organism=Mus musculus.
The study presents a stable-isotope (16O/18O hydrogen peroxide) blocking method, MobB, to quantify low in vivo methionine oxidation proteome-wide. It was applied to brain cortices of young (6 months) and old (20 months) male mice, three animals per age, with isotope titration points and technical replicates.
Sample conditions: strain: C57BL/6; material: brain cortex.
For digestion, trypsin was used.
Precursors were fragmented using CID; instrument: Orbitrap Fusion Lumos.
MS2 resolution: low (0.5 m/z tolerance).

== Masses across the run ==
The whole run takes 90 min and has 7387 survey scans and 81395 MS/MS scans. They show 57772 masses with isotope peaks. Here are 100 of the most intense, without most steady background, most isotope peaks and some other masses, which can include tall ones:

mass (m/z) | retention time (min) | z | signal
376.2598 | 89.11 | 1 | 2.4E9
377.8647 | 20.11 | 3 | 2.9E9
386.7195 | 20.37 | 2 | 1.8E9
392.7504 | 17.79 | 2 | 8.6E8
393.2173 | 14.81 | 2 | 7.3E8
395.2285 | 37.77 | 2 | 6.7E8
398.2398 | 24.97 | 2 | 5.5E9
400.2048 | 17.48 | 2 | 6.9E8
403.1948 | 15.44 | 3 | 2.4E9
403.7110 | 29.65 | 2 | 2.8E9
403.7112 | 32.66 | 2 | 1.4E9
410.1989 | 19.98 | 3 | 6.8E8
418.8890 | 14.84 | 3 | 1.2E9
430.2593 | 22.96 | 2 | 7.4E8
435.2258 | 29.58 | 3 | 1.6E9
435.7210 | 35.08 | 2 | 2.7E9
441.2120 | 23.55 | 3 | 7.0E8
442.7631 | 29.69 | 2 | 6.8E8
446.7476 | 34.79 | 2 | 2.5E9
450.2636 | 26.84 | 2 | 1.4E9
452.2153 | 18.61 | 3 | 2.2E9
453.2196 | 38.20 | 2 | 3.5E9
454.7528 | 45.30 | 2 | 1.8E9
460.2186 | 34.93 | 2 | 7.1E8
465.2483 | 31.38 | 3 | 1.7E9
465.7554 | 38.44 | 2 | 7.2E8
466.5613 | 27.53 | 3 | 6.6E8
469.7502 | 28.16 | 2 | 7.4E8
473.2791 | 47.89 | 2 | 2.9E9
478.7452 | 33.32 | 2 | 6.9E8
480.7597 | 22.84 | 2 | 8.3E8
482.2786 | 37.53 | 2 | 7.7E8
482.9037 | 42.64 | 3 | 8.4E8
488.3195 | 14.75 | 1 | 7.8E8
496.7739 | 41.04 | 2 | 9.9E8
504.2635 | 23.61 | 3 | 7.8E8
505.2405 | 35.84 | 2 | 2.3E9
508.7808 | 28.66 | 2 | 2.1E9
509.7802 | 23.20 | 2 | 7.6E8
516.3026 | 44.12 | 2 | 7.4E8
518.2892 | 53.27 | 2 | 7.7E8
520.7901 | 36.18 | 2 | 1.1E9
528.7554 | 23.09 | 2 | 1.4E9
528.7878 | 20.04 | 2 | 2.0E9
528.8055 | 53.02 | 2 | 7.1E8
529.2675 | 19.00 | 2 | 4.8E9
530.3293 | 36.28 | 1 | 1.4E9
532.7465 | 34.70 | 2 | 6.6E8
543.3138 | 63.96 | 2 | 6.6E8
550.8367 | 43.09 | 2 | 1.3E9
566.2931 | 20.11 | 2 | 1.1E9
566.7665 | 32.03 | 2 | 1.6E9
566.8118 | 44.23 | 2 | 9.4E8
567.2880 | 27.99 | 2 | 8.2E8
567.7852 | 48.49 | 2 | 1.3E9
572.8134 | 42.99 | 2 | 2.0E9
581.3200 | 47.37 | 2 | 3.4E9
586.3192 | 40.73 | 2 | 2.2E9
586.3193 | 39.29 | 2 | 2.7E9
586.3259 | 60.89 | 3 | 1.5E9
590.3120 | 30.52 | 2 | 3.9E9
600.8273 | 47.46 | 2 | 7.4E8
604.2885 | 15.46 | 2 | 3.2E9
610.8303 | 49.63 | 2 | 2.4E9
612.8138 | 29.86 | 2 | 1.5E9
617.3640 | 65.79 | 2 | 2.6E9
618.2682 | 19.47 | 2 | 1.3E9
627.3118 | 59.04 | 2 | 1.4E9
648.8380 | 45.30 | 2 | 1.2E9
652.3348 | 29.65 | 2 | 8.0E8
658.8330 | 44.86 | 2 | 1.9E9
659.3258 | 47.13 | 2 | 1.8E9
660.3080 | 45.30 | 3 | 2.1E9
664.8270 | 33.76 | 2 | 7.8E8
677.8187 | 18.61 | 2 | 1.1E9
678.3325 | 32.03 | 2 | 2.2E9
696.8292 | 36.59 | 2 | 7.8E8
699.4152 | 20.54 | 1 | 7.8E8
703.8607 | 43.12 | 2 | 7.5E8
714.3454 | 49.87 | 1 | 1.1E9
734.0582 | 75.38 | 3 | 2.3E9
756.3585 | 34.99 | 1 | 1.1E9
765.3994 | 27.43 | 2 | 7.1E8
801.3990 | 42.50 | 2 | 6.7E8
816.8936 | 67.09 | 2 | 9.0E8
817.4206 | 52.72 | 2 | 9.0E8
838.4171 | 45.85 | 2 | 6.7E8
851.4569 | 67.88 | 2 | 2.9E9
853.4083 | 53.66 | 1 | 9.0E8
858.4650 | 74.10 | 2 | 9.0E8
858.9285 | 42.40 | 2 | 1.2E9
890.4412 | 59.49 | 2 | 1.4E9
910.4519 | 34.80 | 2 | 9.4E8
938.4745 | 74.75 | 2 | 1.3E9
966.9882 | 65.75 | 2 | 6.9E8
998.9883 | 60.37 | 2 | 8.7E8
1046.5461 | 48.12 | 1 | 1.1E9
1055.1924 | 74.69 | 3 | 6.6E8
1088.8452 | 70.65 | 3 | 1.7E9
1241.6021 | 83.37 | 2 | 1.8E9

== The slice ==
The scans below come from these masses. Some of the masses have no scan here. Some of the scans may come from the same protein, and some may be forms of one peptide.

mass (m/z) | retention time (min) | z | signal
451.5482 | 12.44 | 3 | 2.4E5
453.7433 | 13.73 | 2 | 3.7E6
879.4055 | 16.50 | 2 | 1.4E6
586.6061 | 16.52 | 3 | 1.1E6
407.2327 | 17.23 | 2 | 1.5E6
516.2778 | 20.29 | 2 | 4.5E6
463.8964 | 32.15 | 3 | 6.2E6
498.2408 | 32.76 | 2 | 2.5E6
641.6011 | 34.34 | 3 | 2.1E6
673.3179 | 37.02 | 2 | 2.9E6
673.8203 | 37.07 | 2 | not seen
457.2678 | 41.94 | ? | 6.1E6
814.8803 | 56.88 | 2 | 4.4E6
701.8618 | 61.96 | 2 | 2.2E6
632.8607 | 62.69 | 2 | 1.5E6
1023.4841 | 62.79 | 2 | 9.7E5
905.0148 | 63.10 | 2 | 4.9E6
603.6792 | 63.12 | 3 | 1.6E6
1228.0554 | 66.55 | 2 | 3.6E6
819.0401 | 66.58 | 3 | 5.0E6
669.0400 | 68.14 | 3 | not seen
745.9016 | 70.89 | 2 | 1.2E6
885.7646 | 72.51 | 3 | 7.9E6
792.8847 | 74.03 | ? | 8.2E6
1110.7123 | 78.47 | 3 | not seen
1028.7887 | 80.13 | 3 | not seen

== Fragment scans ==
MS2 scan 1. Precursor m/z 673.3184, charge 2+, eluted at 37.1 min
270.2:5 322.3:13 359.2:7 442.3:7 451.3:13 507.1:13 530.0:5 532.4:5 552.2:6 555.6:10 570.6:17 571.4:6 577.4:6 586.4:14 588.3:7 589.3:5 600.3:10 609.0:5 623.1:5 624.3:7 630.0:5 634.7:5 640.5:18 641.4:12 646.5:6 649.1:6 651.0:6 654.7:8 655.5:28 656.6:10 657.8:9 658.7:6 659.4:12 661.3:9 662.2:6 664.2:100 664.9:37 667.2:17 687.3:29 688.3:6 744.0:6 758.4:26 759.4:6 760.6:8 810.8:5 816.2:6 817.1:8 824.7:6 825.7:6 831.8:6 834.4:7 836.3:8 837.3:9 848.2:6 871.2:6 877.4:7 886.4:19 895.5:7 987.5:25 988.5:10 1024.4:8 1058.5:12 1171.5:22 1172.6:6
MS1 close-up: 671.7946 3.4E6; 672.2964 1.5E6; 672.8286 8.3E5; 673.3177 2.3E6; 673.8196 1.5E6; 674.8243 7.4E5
What each peak is: y2 +FR 322.3; y3 +E 451.3; b4 359.2; b6 +TQ 588.3; b7 +A 659.4; b3-H2O 270.2; b5-H2O 442.3; parent-NH3^2 664.2
Match: SSIATQASM[Oxidation]EFR via the M+2 peak, high
Source protein: Ral GTPase-activating protein subunit beta (Ralgapb, Q8BQZ4)

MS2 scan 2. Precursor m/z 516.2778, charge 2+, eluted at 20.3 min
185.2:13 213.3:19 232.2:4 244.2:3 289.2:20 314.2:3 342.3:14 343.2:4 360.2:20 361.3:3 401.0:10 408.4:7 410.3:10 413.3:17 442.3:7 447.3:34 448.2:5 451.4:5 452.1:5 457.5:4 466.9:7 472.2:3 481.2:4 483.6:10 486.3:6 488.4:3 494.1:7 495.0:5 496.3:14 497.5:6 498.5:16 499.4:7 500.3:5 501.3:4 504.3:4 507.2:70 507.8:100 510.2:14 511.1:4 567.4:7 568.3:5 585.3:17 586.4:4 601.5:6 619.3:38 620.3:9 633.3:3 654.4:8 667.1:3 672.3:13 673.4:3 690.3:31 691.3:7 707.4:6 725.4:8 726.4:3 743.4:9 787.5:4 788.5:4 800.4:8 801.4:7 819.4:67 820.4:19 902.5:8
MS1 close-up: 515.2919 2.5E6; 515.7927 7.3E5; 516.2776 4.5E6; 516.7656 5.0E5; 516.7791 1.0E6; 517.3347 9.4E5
What each peak is: y2 +GR 232.2; y3 +G 289.2; y4 +A 360.2; y5 +S 447.3; y7 +TA 619.3; y8 +A 690.3; y9 +E 819.4; y9^2 410.3; y10^2 +L 466.9; b2 +VL 213.3; b3 +E 342.3; b4 +A 413.3; b6 +TA 585.3; b7 +S 672.3; b8 +A 743.4; b9 +G 800.4; b5-H2O 496.3; b6-H2O 567.4; b7-H2O 654.4; b8-H2O 725.4; a2 185.2; a3 314.2; a5 486.3; parent-H2O^2 507.2; y4 M+1 361.3; y5 M+1 448.2; b6 M+1 586.4; y7 M+1 620.3; y8 M+1 691.3; b8-H2O M+1 726.4; y9 M+1 820.4
Match: VLEATASAGGR, high
Source protein: Peroxisomal N(1)-acetyl-spermine/spermidine oxidase (Paox, Q8C0L6)

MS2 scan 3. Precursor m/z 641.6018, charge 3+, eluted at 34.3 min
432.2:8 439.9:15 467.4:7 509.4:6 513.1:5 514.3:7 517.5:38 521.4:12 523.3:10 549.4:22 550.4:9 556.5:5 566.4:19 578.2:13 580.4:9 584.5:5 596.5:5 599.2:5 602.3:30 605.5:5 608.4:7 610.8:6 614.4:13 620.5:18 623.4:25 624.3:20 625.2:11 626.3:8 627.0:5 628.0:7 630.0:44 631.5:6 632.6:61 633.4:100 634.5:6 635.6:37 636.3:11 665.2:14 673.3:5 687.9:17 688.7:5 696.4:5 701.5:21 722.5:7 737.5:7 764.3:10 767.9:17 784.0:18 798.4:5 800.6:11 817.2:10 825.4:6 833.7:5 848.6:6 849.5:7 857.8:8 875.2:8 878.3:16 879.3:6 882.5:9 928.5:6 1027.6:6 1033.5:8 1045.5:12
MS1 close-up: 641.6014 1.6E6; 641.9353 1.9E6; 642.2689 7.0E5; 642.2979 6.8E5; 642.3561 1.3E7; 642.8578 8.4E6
What each peak is: y4 578.2; y5 +W 764.3; y6 +N 878.3; y6^2 439.9; y9^2 +EGY 614.4; y10^2 +M[Oxidation] 687.9; y11^2 +V 737.5; y13^2 +QL 857.8; b5 549.4; b6 +M[Oxidation] 696.4; b7 +E 825.4; b8 +G 882.5; b9 +Y 1045.5; b9^2 523.3; b10^2 +N 580.4; b11^2 +W 673.3; b13^2 +C[Trioxidation]H 817.2; b4-H2O 432.2; y7^2 or a5 521.4; parent-H2O^3 635.6; b5 M+1 550.4; y6 M+1 879.3
Match: AHQLVM[Oxidation]EGYNWC[Trioxidation]HDR, fairly high
Source protein: Serine/threonine-protein phosphatase 2A catalytic subunit alpha isoform (Ppp2ca, P63330) (or a close relative)

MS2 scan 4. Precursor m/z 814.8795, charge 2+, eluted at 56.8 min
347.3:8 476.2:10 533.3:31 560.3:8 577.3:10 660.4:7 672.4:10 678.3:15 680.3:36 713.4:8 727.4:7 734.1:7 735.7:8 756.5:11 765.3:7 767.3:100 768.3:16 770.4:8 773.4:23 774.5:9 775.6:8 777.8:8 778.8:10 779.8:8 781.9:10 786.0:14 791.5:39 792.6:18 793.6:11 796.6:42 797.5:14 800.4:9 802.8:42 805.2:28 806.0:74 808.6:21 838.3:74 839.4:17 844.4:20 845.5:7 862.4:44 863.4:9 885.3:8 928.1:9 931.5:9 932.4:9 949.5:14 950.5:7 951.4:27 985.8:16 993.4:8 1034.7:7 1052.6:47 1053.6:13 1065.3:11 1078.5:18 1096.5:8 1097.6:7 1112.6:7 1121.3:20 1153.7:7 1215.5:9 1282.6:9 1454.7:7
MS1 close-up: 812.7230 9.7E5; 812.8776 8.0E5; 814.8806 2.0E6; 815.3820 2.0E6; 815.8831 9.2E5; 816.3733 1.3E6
What each peak is: y3 +GDR 347.3; y4 +E 476.2; y5 +G 533.3; y6 +F 680.3; y7 +S 767.3; y8 +A 838.3; y9 +L 951.4; y10 +T 1052.6; y11 +Y 1215.5; y12^2 +Q 672.4; b5 577.3; b6 +T 678.3; b7 +L 791.5; b8 +A 862.4; b9 +S 949.5; b10 +F 1096.5; b11 +G 1153.7; b12 +E 1282.6; b14 +GD 1454.7; b5-NH3 560.3; b6-H2O 660.4; b7-H2O 773.4; b8-H2O 844.4; b9-H2O 931.5; b10-H2O 1078.5; parent-H2O^2 806.0; y7 M+1 768.3; b7-H2O M+1 774.5; b7 M+1 792.6; y8 M+1 839.4; b8 M+1 863.4; b9 M+1 950.5; y10 M+1 1053.6; b10 M+1 1097.6
Match: GLDQYTLASFGEGDR, high
Source protein: Protein furry homolog (Fry, E9Q8I9)

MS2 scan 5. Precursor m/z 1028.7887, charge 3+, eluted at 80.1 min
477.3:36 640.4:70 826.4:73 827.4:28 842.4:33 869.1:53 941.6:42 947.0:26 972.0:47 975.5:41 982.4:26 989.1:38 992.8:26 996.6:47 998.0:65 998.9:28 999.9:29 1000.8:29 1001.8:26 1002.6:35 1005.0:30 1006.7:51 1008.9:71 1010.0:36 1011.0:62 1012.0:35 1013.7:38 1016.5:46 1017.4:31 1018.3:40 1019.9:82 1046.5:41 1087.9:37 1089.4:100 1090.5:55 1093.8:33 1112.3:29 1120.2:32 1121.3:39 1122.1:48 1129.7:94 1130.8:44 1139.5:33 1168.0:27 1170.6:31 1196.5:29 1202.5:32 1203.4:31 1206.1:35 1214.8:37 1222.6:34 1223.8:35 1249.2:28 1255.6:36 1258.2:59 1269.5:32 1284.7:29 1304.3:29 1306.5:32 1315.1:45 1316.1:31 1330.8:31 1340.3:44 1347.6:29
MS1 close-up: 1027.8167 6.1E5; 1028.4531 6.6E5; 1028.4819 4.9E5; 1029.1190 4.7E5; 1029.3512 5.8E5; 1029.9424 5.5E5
What each peak is: y5 477.3; y6 +Y 640.4; y8 +GE 826.4; y18^2 1018.3; b8 842.4; b10 +GF 1046.5; b13 +SDV 1347.6; b17^2 941.6; b18^2 +I 998.0; y8 M+1 827.4
Match: LDLLNSGEGFSDVFEEEINM[Oxidation]GEYAGSDK via the M+3 peak, fairly high
Source protein: DENN domain-containing protein 1A (Dennd1a, Q8K382)

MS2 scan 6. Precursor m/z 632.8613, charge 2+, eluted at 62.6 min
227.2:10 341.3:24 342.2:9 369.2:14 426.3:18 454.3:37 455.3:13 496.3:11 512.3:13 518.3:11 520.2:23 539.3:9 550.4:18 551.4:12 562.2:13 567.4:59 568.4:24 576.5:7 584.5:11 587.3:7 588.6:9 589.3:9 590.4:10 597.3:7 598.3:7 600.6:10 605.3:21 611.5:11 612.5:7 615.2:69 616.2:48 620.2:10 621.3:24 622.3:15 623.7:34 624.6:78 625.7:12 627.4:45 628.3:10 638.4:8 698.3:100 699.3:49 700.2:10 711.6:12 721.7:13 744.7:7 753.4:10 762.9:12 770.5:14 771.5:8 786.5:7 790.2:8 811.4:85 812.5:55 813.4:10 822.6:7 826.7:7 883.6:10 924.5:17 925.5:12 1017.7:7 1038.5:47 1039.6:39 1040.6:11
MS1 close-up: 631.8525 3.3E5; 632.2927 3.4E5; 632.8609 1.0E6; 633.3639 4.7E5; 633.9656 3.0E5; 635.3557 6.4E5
What each peak is: y4 512.3; y5 +D 627.4; y6 +A 698.3; y7 +L 811.4; y8 +I 924.5; y9 +N 1038.5; y10^2 +L 576.5; b2 +LL 227.2; b3 +N 341.3; b4 +I 454.3; b5 +L 567.4; b6 +A 638.4; b7 +D 753.4; b9 +YT 1017.7; b5-NH3 550.4; b6-NH3 621.3; a4 426.3; parent-H2O^2 623.7; b4 M+1 455.3; b5 M+1 568.4; y5 M+1 628.3; y6 M+1 699.3; y7 M+1 812.5; y8 M+1 925.5; y9 M+1 1039.6
Match: LLNILADYTTK, high
Source protein: DENN domain-containing protein 1A (Dennd1a, Q8K382)

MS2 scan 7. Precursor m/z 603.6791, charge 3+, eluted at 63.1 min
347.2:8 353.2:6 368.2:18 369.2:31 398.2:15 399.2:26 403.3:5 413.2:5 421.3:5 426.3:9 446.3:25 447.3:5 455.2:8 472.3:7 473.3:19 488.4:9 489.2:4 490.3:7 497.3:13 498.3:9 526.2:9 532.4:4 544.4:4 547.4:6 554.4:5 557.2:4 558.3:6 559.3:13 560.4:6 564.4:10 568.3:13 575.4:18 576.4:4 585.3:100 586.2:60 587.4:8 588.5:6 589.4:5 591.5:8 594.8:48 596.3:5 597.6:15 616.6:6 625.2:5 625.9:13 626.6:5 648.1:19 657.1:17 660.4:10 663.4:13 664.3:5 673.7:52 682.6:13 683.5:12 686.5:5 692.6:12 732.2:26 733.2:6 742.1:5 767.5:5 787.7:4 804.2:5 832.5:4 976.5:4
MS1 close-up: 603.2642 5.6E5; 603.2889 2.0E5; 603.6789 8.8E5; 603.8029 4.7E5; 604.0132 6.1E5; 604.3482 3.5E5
What each peak is: y3 +DGR 347.2; y4 +V 446.3; y5 +L 559.3; y6 +T 660.4; y14^2 657.1; y15^2 +A 692.6; y16^2 +V 742.1; b5 426.3; b6 +A 497.3; b7 +G 554.4; b12^2 490.3; b14^2 +GL 575.4; b15^2 +T 625.9; b16^2 +L 682.6; b17^2 +V 732.2; b16-H2O^2 673.7; y4 M+1 447.3; y5 M+1 560.4
Match: LAAAVAGPGGLTGLTLVDGR, fairly high
Source protein: Ubiquitin carboxyl-terminal hydrolase 24 (Usp24, B1AY13)

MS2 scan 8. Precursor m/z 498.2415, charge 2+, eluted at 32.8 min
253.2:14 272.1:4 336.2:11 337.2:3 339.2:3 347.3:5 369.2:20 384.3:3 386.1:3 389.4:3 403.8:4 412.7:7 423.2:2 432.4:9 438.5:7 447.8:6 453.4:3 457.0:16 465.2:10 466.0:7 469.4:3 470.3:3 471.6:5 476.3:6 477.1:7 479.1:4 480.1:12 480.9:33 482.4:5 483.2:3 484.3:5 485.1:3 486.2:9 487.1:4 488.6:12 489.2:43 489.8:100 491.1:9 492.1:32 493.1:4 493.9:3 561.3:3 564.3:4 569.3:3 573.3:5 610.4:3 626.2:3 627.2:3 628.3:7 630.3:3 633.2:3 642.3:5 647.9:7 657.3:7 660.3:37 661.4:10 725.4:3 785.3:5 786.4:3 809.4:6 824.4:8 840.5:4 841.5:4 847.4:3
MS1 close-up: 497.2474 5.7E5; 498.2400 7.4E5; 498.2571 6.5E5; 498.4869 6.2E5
What each peak is: none
Match: unidentified

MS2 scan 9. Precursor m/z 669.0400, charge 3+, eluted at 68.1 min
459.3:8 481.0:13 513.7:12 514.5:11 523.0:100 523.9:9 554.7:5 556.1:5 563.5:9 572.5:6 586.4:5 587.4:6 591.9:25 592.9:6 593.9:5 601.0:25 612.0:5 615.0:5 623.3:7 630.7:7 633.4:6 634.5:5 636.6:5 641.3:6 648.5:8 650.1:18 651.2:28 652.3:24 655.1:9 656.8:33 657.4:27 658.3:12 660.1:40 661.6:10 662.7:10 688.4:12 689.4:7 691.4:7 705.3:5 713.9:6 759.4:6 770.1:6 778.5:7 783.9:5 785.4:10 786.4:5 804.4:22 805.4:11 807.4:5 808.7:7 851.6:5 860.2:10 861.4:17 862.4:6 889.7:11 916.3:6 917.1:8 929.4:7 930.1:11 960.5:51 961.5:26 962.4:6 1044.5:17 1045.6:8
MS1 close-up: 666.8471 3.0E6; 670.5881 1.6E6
What each peak is: y4 459.3; y5 +Q 587.4; y6 +T 688.4; y7 +A 759.4; y10 +PST 1044.5; y10^2 523.0; y11^2 +V 572.5; y12^2 +G 601.0; y13^2 +L 657.4; y14^2 +L 713.9; y15^2 +E 778.5; y16^2 +Y 860.2; b6 691.4; b7 +L 804.4; b8 +G 861.4; b9 +V 960.5; b9^2 481.0; b12^2 +PST 623.3; y12-H2O^2 591.9; b13-H2O^2 650.1; parent-H2O^3 662.7; y6 M+1 689.4; b7 M+1 805.4; b8 M+1 862.4; b9 M+1 961.5; y10 M+1 1045.6
Match: TALYELLGVPSTATQAQIK via the M+1 peak, high
Source protein: DnaJ homolog subfamily C member 30, mitochondrial (Dnajc30, P59041)

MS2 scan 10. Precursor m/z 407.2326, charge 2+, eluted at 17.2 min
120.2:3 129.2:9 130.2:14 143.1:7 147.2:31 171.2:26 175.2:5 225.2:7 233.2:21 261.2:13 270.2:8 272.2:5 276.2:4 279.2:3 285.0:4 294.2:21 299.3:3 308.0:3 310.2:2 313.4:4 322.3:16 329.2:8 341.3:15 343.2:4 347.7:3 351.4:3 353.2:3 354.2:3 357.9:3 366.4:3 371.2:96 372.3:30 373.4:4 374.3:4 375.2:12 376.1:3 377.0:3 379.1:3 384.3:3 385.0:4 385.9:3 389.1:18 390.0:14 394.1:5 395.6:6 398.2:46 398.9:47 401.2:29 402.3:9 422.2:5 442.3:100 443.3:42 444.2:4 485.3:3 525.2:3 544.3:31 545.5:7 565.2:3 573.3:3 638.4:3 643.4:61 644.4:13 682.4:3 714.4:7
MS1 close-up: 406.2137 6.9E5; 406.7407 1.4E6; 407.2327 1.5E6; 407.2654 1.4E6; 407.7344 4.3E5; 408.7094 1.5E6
What each peak is: y1 +R 175.2; y2 +P 272.2; y3 +G 329.2; y4 +N 443.3; y5 +T 544.3; y6 +V 643.4; y6^2 322.3; y7 +A 714.4; b2 +VA 171.2; b3 +V 270.2; b4 +T 371.2; b5 +N 485.3; b4-H2O 353.2; b6-NH3 525.2; a2 143.1; a4 343.2; parent-H2O^2 398.2; b4 M+1 372.3; y4 M+1 444.2; y5 M+1 545.5; y6 M+1 644.4
Match: VAVTNGPR, high
Source protein: Ceramide synthase 4 (Cers4, Q9D6J1)

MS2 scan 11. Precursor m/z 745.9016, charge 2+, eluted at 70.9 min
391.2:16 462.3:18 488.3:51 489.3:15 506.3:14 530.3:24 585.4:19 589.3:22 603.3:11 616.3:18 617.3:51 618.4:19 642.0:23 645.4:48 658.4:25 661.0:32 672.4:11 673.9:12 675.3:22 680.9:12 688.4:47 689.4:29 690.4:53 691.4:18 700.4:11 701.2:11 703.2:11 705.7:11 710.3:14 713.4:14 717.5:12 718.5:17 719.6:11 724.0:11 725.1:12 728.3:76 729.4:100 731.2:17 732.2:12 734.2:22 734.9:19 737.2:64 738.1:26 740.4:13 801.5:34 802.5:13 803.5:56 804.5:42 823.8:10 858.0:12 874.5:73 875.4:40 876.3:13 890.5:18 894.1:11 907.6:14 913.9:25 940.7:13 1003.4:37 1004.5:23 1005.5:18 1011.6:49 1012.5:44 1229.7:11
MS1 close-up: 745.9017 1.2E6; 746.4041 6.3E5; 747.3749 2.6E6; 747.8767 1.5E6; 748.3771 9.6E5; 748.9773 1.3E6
What each peak is: y4 488.3; y5 +D 603.3; y6 +S 690.4; y7 +L 803.5; y8 +A 874.5; y9 +H 1011.6; y9^2 506.3; y12^2 +LSA 642.0; b6 617.3; b7 +A 688.4; b8 +L 801.5; b10 +SD 1003.4; b12 +LL 1229.7; y6-H2O 672.4; b4-H2O 391.2; b5-H2O 462.3; a6 589.3; y11^2 or y5-H2O 585.4; parent-H2O^2 737.2; y4 M+1 489.3; b6 M+1 618.4; y6 M+1 691.4; b8 M+1 802.5; y8 M+1 875.4; b10 M+1 1004.5
Match: [Gln->pyro-Glu]-QPLSAHALSDLLSR, high
Source protein: Protein furry homolog (Fry, E9Q8I9)

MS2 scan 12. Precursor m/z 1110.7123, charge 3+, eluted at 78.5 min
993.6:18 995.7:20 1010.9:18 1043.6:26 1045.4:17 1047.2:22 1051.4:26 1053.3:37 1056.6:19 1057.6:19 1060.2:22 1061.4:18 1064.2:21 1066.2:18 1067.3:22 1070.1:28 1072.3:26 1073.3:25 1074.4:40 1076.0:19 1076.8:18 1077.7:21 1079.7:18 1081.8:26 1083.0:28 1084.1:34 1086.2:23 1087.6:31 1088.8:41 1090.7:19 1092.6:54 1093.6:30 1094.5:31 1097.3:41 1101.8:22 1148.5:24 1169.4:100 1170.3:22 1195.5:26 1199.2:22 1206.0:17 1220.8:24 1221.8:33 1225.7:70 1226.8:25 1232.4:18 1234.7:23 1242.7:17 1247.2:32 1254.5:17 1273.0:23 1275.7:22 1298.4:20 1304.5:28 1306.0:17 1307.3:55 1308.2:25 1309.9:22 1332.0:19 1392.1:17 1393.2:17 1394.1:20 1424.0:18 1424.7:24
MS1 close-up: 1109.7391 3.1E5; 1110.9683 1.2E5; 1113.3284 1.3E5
What each peak is: none
Match: not identified

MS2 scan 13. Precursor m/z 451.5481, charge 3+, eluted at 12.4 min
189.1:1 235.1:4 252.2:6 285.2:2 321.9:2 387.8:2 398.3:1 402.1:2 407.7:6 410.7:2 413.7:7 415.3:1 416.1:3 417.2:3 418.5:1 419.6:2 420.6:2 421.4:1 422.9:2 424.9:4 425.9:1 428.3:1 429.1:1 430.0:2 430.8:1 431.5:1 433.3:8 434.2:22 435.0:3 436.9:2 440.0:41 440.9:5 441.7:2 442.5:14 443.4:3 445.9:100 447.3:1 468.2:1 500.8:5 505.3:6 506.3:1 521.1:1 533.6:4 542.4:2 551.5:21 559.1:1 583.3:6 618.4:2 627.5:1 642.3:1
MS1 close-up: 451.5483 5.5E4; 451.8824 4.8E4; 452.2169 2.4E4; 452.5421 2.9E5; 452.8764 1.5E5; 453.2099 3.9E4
What each peak is: y5 505.3; y10^2 500.8; y11^2 +T 551.5; b2 +NH 252.2; b4 +TS 440.0; b8^2 424.9; b2-NH3 235.1; parent-H2O^3 445.9; b4 M+1 440.9; y5 M+1 506.3
Match: NHTSSSPHSGVSR, high
Source protein: Mitogen-activated protein kinase kinase kinase 3 (Map3k3, Q61084)

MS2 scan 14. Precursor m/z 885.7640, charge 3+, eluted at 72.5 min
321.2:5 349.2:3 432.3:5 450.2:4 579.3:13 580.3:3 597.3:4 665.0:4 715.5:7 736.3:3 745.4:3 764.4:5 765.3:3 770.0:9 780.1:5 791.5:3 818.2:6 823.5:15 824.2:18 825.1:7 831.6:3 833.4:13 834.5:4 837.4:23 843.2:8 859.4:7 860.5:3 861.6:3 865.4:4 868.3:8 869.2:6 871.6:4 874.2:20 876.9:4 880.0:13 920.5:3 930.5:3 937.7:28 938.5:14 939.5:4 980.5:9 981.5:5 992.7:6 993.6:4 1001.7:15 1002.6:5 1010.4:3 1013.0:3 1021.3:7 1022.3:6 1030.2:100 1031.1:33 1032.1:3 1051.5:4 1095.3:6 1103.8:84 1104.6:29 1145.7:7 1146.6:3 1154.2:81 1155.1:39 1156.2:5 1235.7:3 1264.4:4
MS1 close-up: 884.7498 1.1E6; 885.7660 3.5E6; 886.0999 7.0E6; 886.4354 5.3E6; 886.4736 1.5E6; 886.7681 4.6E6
What each peak is: y7 745.4; y8 +N 859.4; y9 +A 930.5; y13^2 715.5; y14^2 +E 780.1; y15^2 +S 823.5; y17^2 +DI 937.7; y18^2 +Q 1001.7; y19^2 +G 1030.2; y20^2 +F 1103.8; y21^2 +T 1154.2; y21^3 770.0; y22^2 +Y 1235.7; y22^3 824.2; y23^2 +G 1264.4; b4 349.2; b5 +T 450.2; b6 +F 597.3; b10 1010.4; b5-H2O 432.3; b6-H2O 579.3; y23-H2O^3 or y23-NH3^3 837.4; b6-H2O M+1 580.3; y8 M+1 860.5
Match: GAGYTFGQDISETFNHANGLTLVSR, high
Source protein: Serine/threonine-protein phosphatase 2A catalytic subunit alpha isoform (Ppp2ca, P63330) (or a close relative)

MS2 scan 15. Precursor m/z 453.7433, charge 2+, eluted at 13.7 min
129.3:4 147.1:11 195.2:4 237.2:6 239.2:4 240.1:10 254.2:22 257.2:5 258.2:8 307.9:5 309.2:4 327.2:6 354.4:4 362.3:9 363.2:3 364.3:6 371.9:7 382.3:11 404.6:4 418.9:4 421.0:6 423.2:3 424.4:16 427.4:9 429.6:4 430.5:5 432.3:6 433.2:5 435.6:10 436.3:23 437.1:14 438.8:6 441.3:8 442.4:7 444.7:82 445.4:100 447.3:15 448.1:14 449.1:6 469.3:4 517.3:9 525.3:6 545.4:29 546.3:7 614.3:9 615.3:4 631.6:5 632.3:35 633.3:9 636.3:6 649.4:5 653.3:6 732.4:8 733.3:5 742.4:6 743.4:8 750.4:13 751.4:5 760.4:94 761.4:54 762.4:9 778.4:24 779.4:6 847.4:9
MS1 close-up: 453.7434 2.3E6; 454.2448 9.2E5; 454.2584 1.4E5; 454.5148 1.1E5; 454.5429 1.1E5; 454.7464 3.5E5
What each peak is: y1 +K 147.1; y3 +SQ 362.3; y4 +Y 525.3; y5 +Q 653.3; y5^2 327.2; y6 +P 750.4; b2 +RP 254.2; b3 +Q 382.3; b4 +Y 545.4; b5 +S 632.3; b6 +Q 760.4; y2-H2O 257.2; y2-NH3 258.2; y5-NH3 636.3; b2-NH3 237.2; b3-H2O 364.3; b5-H2O 614.3; b6-H2O 742.4; b6-NH3 743.4; a4 517.3; y6-H2O or a6 732.4; parent-H2O^2 444.7; b4 M+1 546.3; b5 M+1 633.3; y6 M+1 751.4; b6 M+1 761.4
Match: RPQYSQK, high
Source protein: Protein furry homolog (Fry, E9Q8I9)

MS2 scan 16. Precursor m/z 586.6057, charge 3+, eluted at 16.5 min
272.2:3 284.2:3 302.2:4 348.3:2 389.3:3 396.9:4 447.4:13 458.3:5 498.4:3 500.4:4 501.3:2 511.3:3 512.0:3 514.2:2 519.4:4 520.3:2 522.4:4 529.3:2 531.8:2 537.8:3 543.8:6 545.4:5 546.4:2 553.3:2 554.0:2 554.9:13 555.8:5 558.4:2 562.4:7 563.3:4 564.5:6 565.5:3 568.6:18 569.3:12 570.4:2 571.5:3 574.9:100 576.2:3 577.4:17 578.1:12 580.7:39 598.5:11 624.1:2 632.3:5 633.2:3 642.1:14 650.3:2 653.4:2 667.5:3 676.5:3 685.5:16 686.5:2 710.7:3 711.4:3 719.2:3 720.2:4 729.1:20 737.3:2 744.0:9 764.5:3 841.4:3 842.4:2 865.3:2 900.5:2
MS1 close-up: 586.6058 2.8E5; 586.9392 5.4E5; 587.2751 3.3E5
What each peak is: y5 558.4; y8^2 +TPH 447.4; y9^2 +Q 511.3; y10^2 +S 554.9; y11^2 +S 598.5; y12^2 +S 642.1; y13^2 +S 685.5; y14^2 +S 729.1; y15^2 +A 764.5; b3 +[Acetyl]-STA 302.2; b4 +S 389.3; b7 +SSS 650.3; b8 +S 737.3; b9 +Q 865.3; parent-H2O^3 580.7
Match: [Acetyl]-STASSSSSQTPHSAPQR, high
Source protein: Glucocorticoid-induced transcript 1 protein (Glcci1, Q8K3I9)

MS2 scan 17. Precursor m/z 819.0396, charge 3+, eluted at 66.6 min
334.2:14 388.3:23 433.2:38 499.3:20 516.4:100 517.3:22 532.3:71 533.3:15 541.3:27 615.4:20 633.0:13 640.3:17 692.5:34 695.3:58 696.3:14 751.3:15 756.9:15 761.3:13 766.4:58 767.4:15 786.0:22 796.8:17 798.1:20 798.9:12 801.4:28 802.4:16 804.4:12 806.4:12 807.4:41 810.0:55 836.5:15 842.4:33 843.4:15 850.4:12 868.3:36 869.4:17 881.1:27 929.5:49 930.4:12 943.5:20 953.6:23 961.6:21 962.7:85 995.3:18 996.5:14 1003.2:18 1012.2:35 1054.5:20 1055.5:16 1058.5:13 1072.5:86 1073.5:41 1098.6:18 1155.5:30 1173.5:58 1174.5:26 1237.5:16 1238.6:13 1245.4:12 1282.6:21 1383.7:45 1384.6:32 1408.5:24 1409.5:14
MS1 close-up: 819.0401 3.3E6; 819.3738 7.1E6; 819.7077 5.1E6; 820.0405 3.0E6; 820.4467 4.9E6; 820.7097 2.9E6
What each peak is: y3 +QLK 388.3; y4 +Q 516.4; y5 +V 615.4; y6 +C[Trioxidation] 766.4; y7 +Y 929.5; y8 +E 1058.5; y9 +D 1173.5; y11 +PI 1383.7; y11^2 692.5; y12^2 +E 756.9; y13^2 +T 807.4; y14^2 +M[Oxidation] 881.1; y15^2 +Y 962.7; y16^2 +V 1012.2; b3 +GFE 334.2; b4 +V 433.2; b5 +V 532.3; b6 +Y 695.3; b7 +M[Oxidation] 842.4; b8 +T 943.5; b9 +E 1072.5; b11 +PI 1282.6; b18^2 1098.6; y4-NH3 499.3; y15-H2O^2 953.6; b9-H2O 1054.5; b11-H2O^2 633.0; b14-H2O^2 836.5; b16-H2O^2 961.6; y9-H2O or b19^2 1155.5; y4 M+1 517.3; b5 M+1 533.3; b6 M+1 696.3; y6 M+1 767.4; b7 M+1 843.4; y7 M+1 930.4; b9-H2O M+1 1055.5; b9 M+1 1073.5; y9 M+1 1174.5; y11 M+1 1384.6
Match: GFEVVYM[Oxidation]TEPIDEYC[Trioxidation]VQQLK, fairly high
Source protein: Heat shock protein HSP 90-beta (Hsp90ab1, P11499)

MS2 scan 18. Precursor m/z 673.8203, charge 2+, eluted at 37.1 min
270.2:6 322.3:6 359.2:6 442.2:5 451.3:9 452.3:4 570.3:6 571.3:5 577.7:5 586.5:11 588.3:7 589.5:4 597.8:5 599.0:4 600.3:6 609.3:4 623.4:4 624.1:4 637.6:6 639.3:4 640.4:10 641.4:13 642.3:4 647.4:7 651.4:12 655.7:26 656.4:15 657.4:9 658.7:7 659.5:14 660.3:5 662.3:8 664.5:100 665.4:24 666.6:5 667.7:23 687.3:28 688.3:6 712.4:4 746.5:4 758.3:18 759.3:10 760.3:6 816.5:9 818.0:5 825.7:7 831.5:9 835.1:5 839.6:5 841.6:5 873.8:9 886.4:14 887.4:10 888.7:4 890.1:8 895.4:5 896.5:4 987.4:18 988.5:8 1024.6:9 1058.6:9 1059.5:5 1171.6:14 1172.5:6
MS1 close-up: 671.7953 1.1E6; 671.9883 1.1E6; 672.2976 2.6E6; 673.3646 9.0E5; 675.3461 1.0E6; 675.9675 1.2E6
What each peak is: y2 +FR 322.3; y3 +E 451.3; b4 359.2; b6 +TQ 588.3; b7 +A 659.5; b8 +S 746.5; b3-H2O 270.2; b5-H2O 442.2; b6-H2O 570.3; b7-H2O 641.4; b7 M+1 660.3
Match: SSIATQASM[Oxidation]EFR via the M+3 peak, fairly high
Source protein: Ral GTPase-activating protein subunit beta (Ralgapb, Q8BQZ4)

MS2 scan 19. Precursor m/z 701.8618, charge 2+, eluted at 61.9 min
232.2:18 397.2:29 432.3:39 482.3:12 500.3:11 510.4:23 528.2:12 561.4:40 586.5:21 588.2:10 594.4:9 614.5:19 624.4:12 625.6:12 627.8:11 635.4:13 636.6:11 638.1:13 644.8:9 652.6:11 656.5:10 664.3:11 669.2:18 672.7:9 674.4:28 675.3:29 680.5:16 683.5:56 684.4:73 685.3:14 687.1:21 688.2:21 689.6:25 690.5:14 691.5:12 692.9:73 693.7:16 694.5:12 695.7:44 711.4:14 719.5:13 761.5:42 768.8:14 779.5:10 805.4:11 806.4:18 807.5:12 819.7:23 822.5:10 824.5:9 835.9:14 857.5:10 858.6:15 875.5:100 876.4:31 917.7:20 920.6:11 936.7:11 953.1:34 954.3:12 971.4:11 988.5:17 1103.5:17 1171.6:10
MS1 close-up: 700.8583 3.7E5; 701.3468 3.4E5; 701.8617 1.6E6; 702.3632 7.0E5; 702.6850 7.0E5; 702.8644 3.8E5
What each peak is: y2 +GR 232.2; y4 +SL 432.3; y5 +E 561.4; y6 +L 674.4; y7 +S 761.5; y8 +N 875.5; y9 +I 988.5; y10 +D 1103.5; b5 528.2; b9 971.4; b11 +SL 1171.6; y8-H2O 857.5; b4-H2O 397.2; b5-H2O 510.4; b6-H2O 624.4; b7-H2O 711.4; a5 500.3; parent-H2O^2 692.9; y8 M+1 876.4
Match: EGLDINSLESLGR, high
Source protein: Calsyntenin-2 (Clstn2, Q9ER65)

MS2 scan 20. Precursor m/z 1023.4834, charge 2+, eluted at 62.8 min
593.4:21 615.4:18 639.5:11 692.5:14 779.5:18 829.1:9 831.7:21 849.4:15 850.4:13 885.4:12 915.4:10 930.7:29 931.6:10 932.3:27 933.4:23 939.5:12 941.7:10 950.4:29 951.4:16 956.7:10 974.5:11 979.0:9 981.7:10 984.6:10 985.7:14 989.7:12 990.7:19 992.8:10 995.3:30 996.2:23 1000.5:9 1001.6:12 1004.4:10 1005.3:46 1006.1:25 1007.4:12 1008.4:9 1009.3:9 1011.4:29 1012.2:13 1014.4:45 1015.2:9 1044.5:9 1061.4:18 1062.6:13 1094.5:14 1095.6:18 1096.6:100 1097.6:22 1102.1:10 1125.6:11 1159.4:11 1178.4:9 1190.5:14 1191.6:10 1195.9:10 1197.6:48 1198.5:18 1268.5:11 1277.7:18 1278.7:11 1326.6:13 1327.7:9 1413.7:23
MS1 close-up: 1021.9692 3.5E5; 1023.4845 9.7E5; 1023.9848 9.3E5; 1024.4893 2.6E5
What each peak is: y5 593.4; y6 +V 692.5; y7 +S 779.5; y10 +PM[Oxidation]A 1094.5; b7 849.4; b8 +T 950.4; b5-H2O 615.4; parent-NH3^2 1014.4; b8 M+1 951.4
Match: EFLNESETPM[Oxidation]ASVGEFLK via the M+2 peak, fairly high
Source protein: Peroxisomal N(1)-acetyl-spermine/spermidine oxidase (Paox, Q8C0L6)

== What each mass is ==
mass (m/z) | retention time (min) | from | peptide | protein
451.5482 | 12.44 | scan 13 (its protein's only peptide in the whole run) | NHTSSSPHSGVSR | Map3k3 (rests on one peptide)
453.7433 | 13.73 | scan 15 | RPQYSQK | Fry
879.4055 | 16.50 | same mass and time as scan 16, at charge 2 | [Acetyl]-STASSSSSQTPHSAPQR | Glcci1
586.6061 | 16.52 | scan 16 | [Acetyl]-STASSSSSQTPHSAPQR | Glcci1
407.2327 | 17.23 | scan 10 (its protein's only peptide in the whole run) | VAVTNGPR | Cers4 (rests on one peptide)
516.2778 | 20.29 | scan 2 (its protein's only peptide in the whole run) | VLEATASAGGR | Paox (rests on one peptide)
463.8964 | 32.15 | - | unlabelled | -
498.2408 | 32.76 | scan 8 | unlabelled | -
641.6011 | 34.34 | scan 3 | AHQLVM[Oxidation]EGYNWC[Trioxidation]HDR | Ppp2ca (or a close relative)
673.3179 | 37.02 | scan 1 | SSIATQASM[Oxidation]EFR via the M+2 peak | Ralgapb
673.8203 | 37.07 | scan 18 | SSIATQASM[Oxidation]EFR via the M+3 peak | Ralgapb
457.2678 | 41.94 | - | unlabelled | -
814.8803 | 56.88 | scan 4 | GLDQYTLASFGEGDR | Fry
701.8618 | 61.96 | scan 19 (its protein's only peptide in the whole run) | EGLDINSLESLGR | Clstn2 (rests on one peptide)
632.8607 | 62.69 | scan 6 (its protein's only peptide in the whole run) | LLNILADYTTK | Dennd1a (rests on one peptide)
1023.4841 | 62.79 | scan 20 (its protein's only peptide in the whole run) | EFLNESETPM[Oxidation]ASVGEFLK via the M+2 peak | Paox (rests on one peptide)
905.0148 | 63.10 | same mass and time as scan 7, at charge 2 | LAAAVAGPGGLTGLTLVDGR | Usp24
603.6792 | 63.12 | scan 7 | LAAAVAGPGGLTGLTLVDGR | Usp24
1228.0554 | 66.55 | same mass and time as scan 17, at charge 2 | GFEVVYM[Oxidation]TEPIDEYC[Trioxidation]VQQLK | Hsp90ab1
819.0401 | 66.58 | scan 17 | GFEVVYM[Oxidation]TEPIDEYC[Trioxidation]VQQLK | Hsp90ab1
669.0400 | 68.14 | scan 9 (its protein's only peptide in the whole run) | TALYELLGVPSTATQAQIK via the M+1 peak | Dnajc30 (rests on one peptide)
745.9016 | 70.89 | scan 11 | [Gln->pyro-Glu]-QPLSAHALSDLLSR | Fry
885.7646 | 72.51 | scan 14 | GAGYTFGQDISETFNHANGLTLVSR | Ppp2ca (or a close relative)
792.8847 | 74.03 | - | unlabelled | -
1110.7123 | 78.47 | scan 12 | unlabelled | -
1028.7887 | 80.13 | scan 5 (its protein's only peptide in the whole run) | LDLLNSGEGFSDVFEEEINM[Oxidation]GEYAGSDK via the M+3 peak | Dennd1a (rests on one peptide)

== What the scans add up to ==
- Scans 2 and 20: 2 peptides of Peroxisomal N(1)-acetyl-spermine/spermidine oxidase (Paox, Q8C0L6). These scans cover residues 35-45 and 135-152 of its 504 residues.
- Scans 3 and 14: 2 peptides of Serine/threonine-protein phosphatase 2A catalytic subunit alpha isoform (Ppp2ca, P63330). These scans cover residues 215-254 of its 309 residues. Each could also come from a close relative.
- Scans 4, 11 and 15: 3 peptides of Protein furry homolog (Fry, E9Q8I9). These scans cover residues 1879-1892, 2393-2399 and 2648-2662 of its 3020 residues.
- Scans 5 and 6: 2 peptides of DENN domain-containing protein 1A (Dennd1a, Q8K382). These scans cover residues 112-122 and 372-399 of its 1016 residues.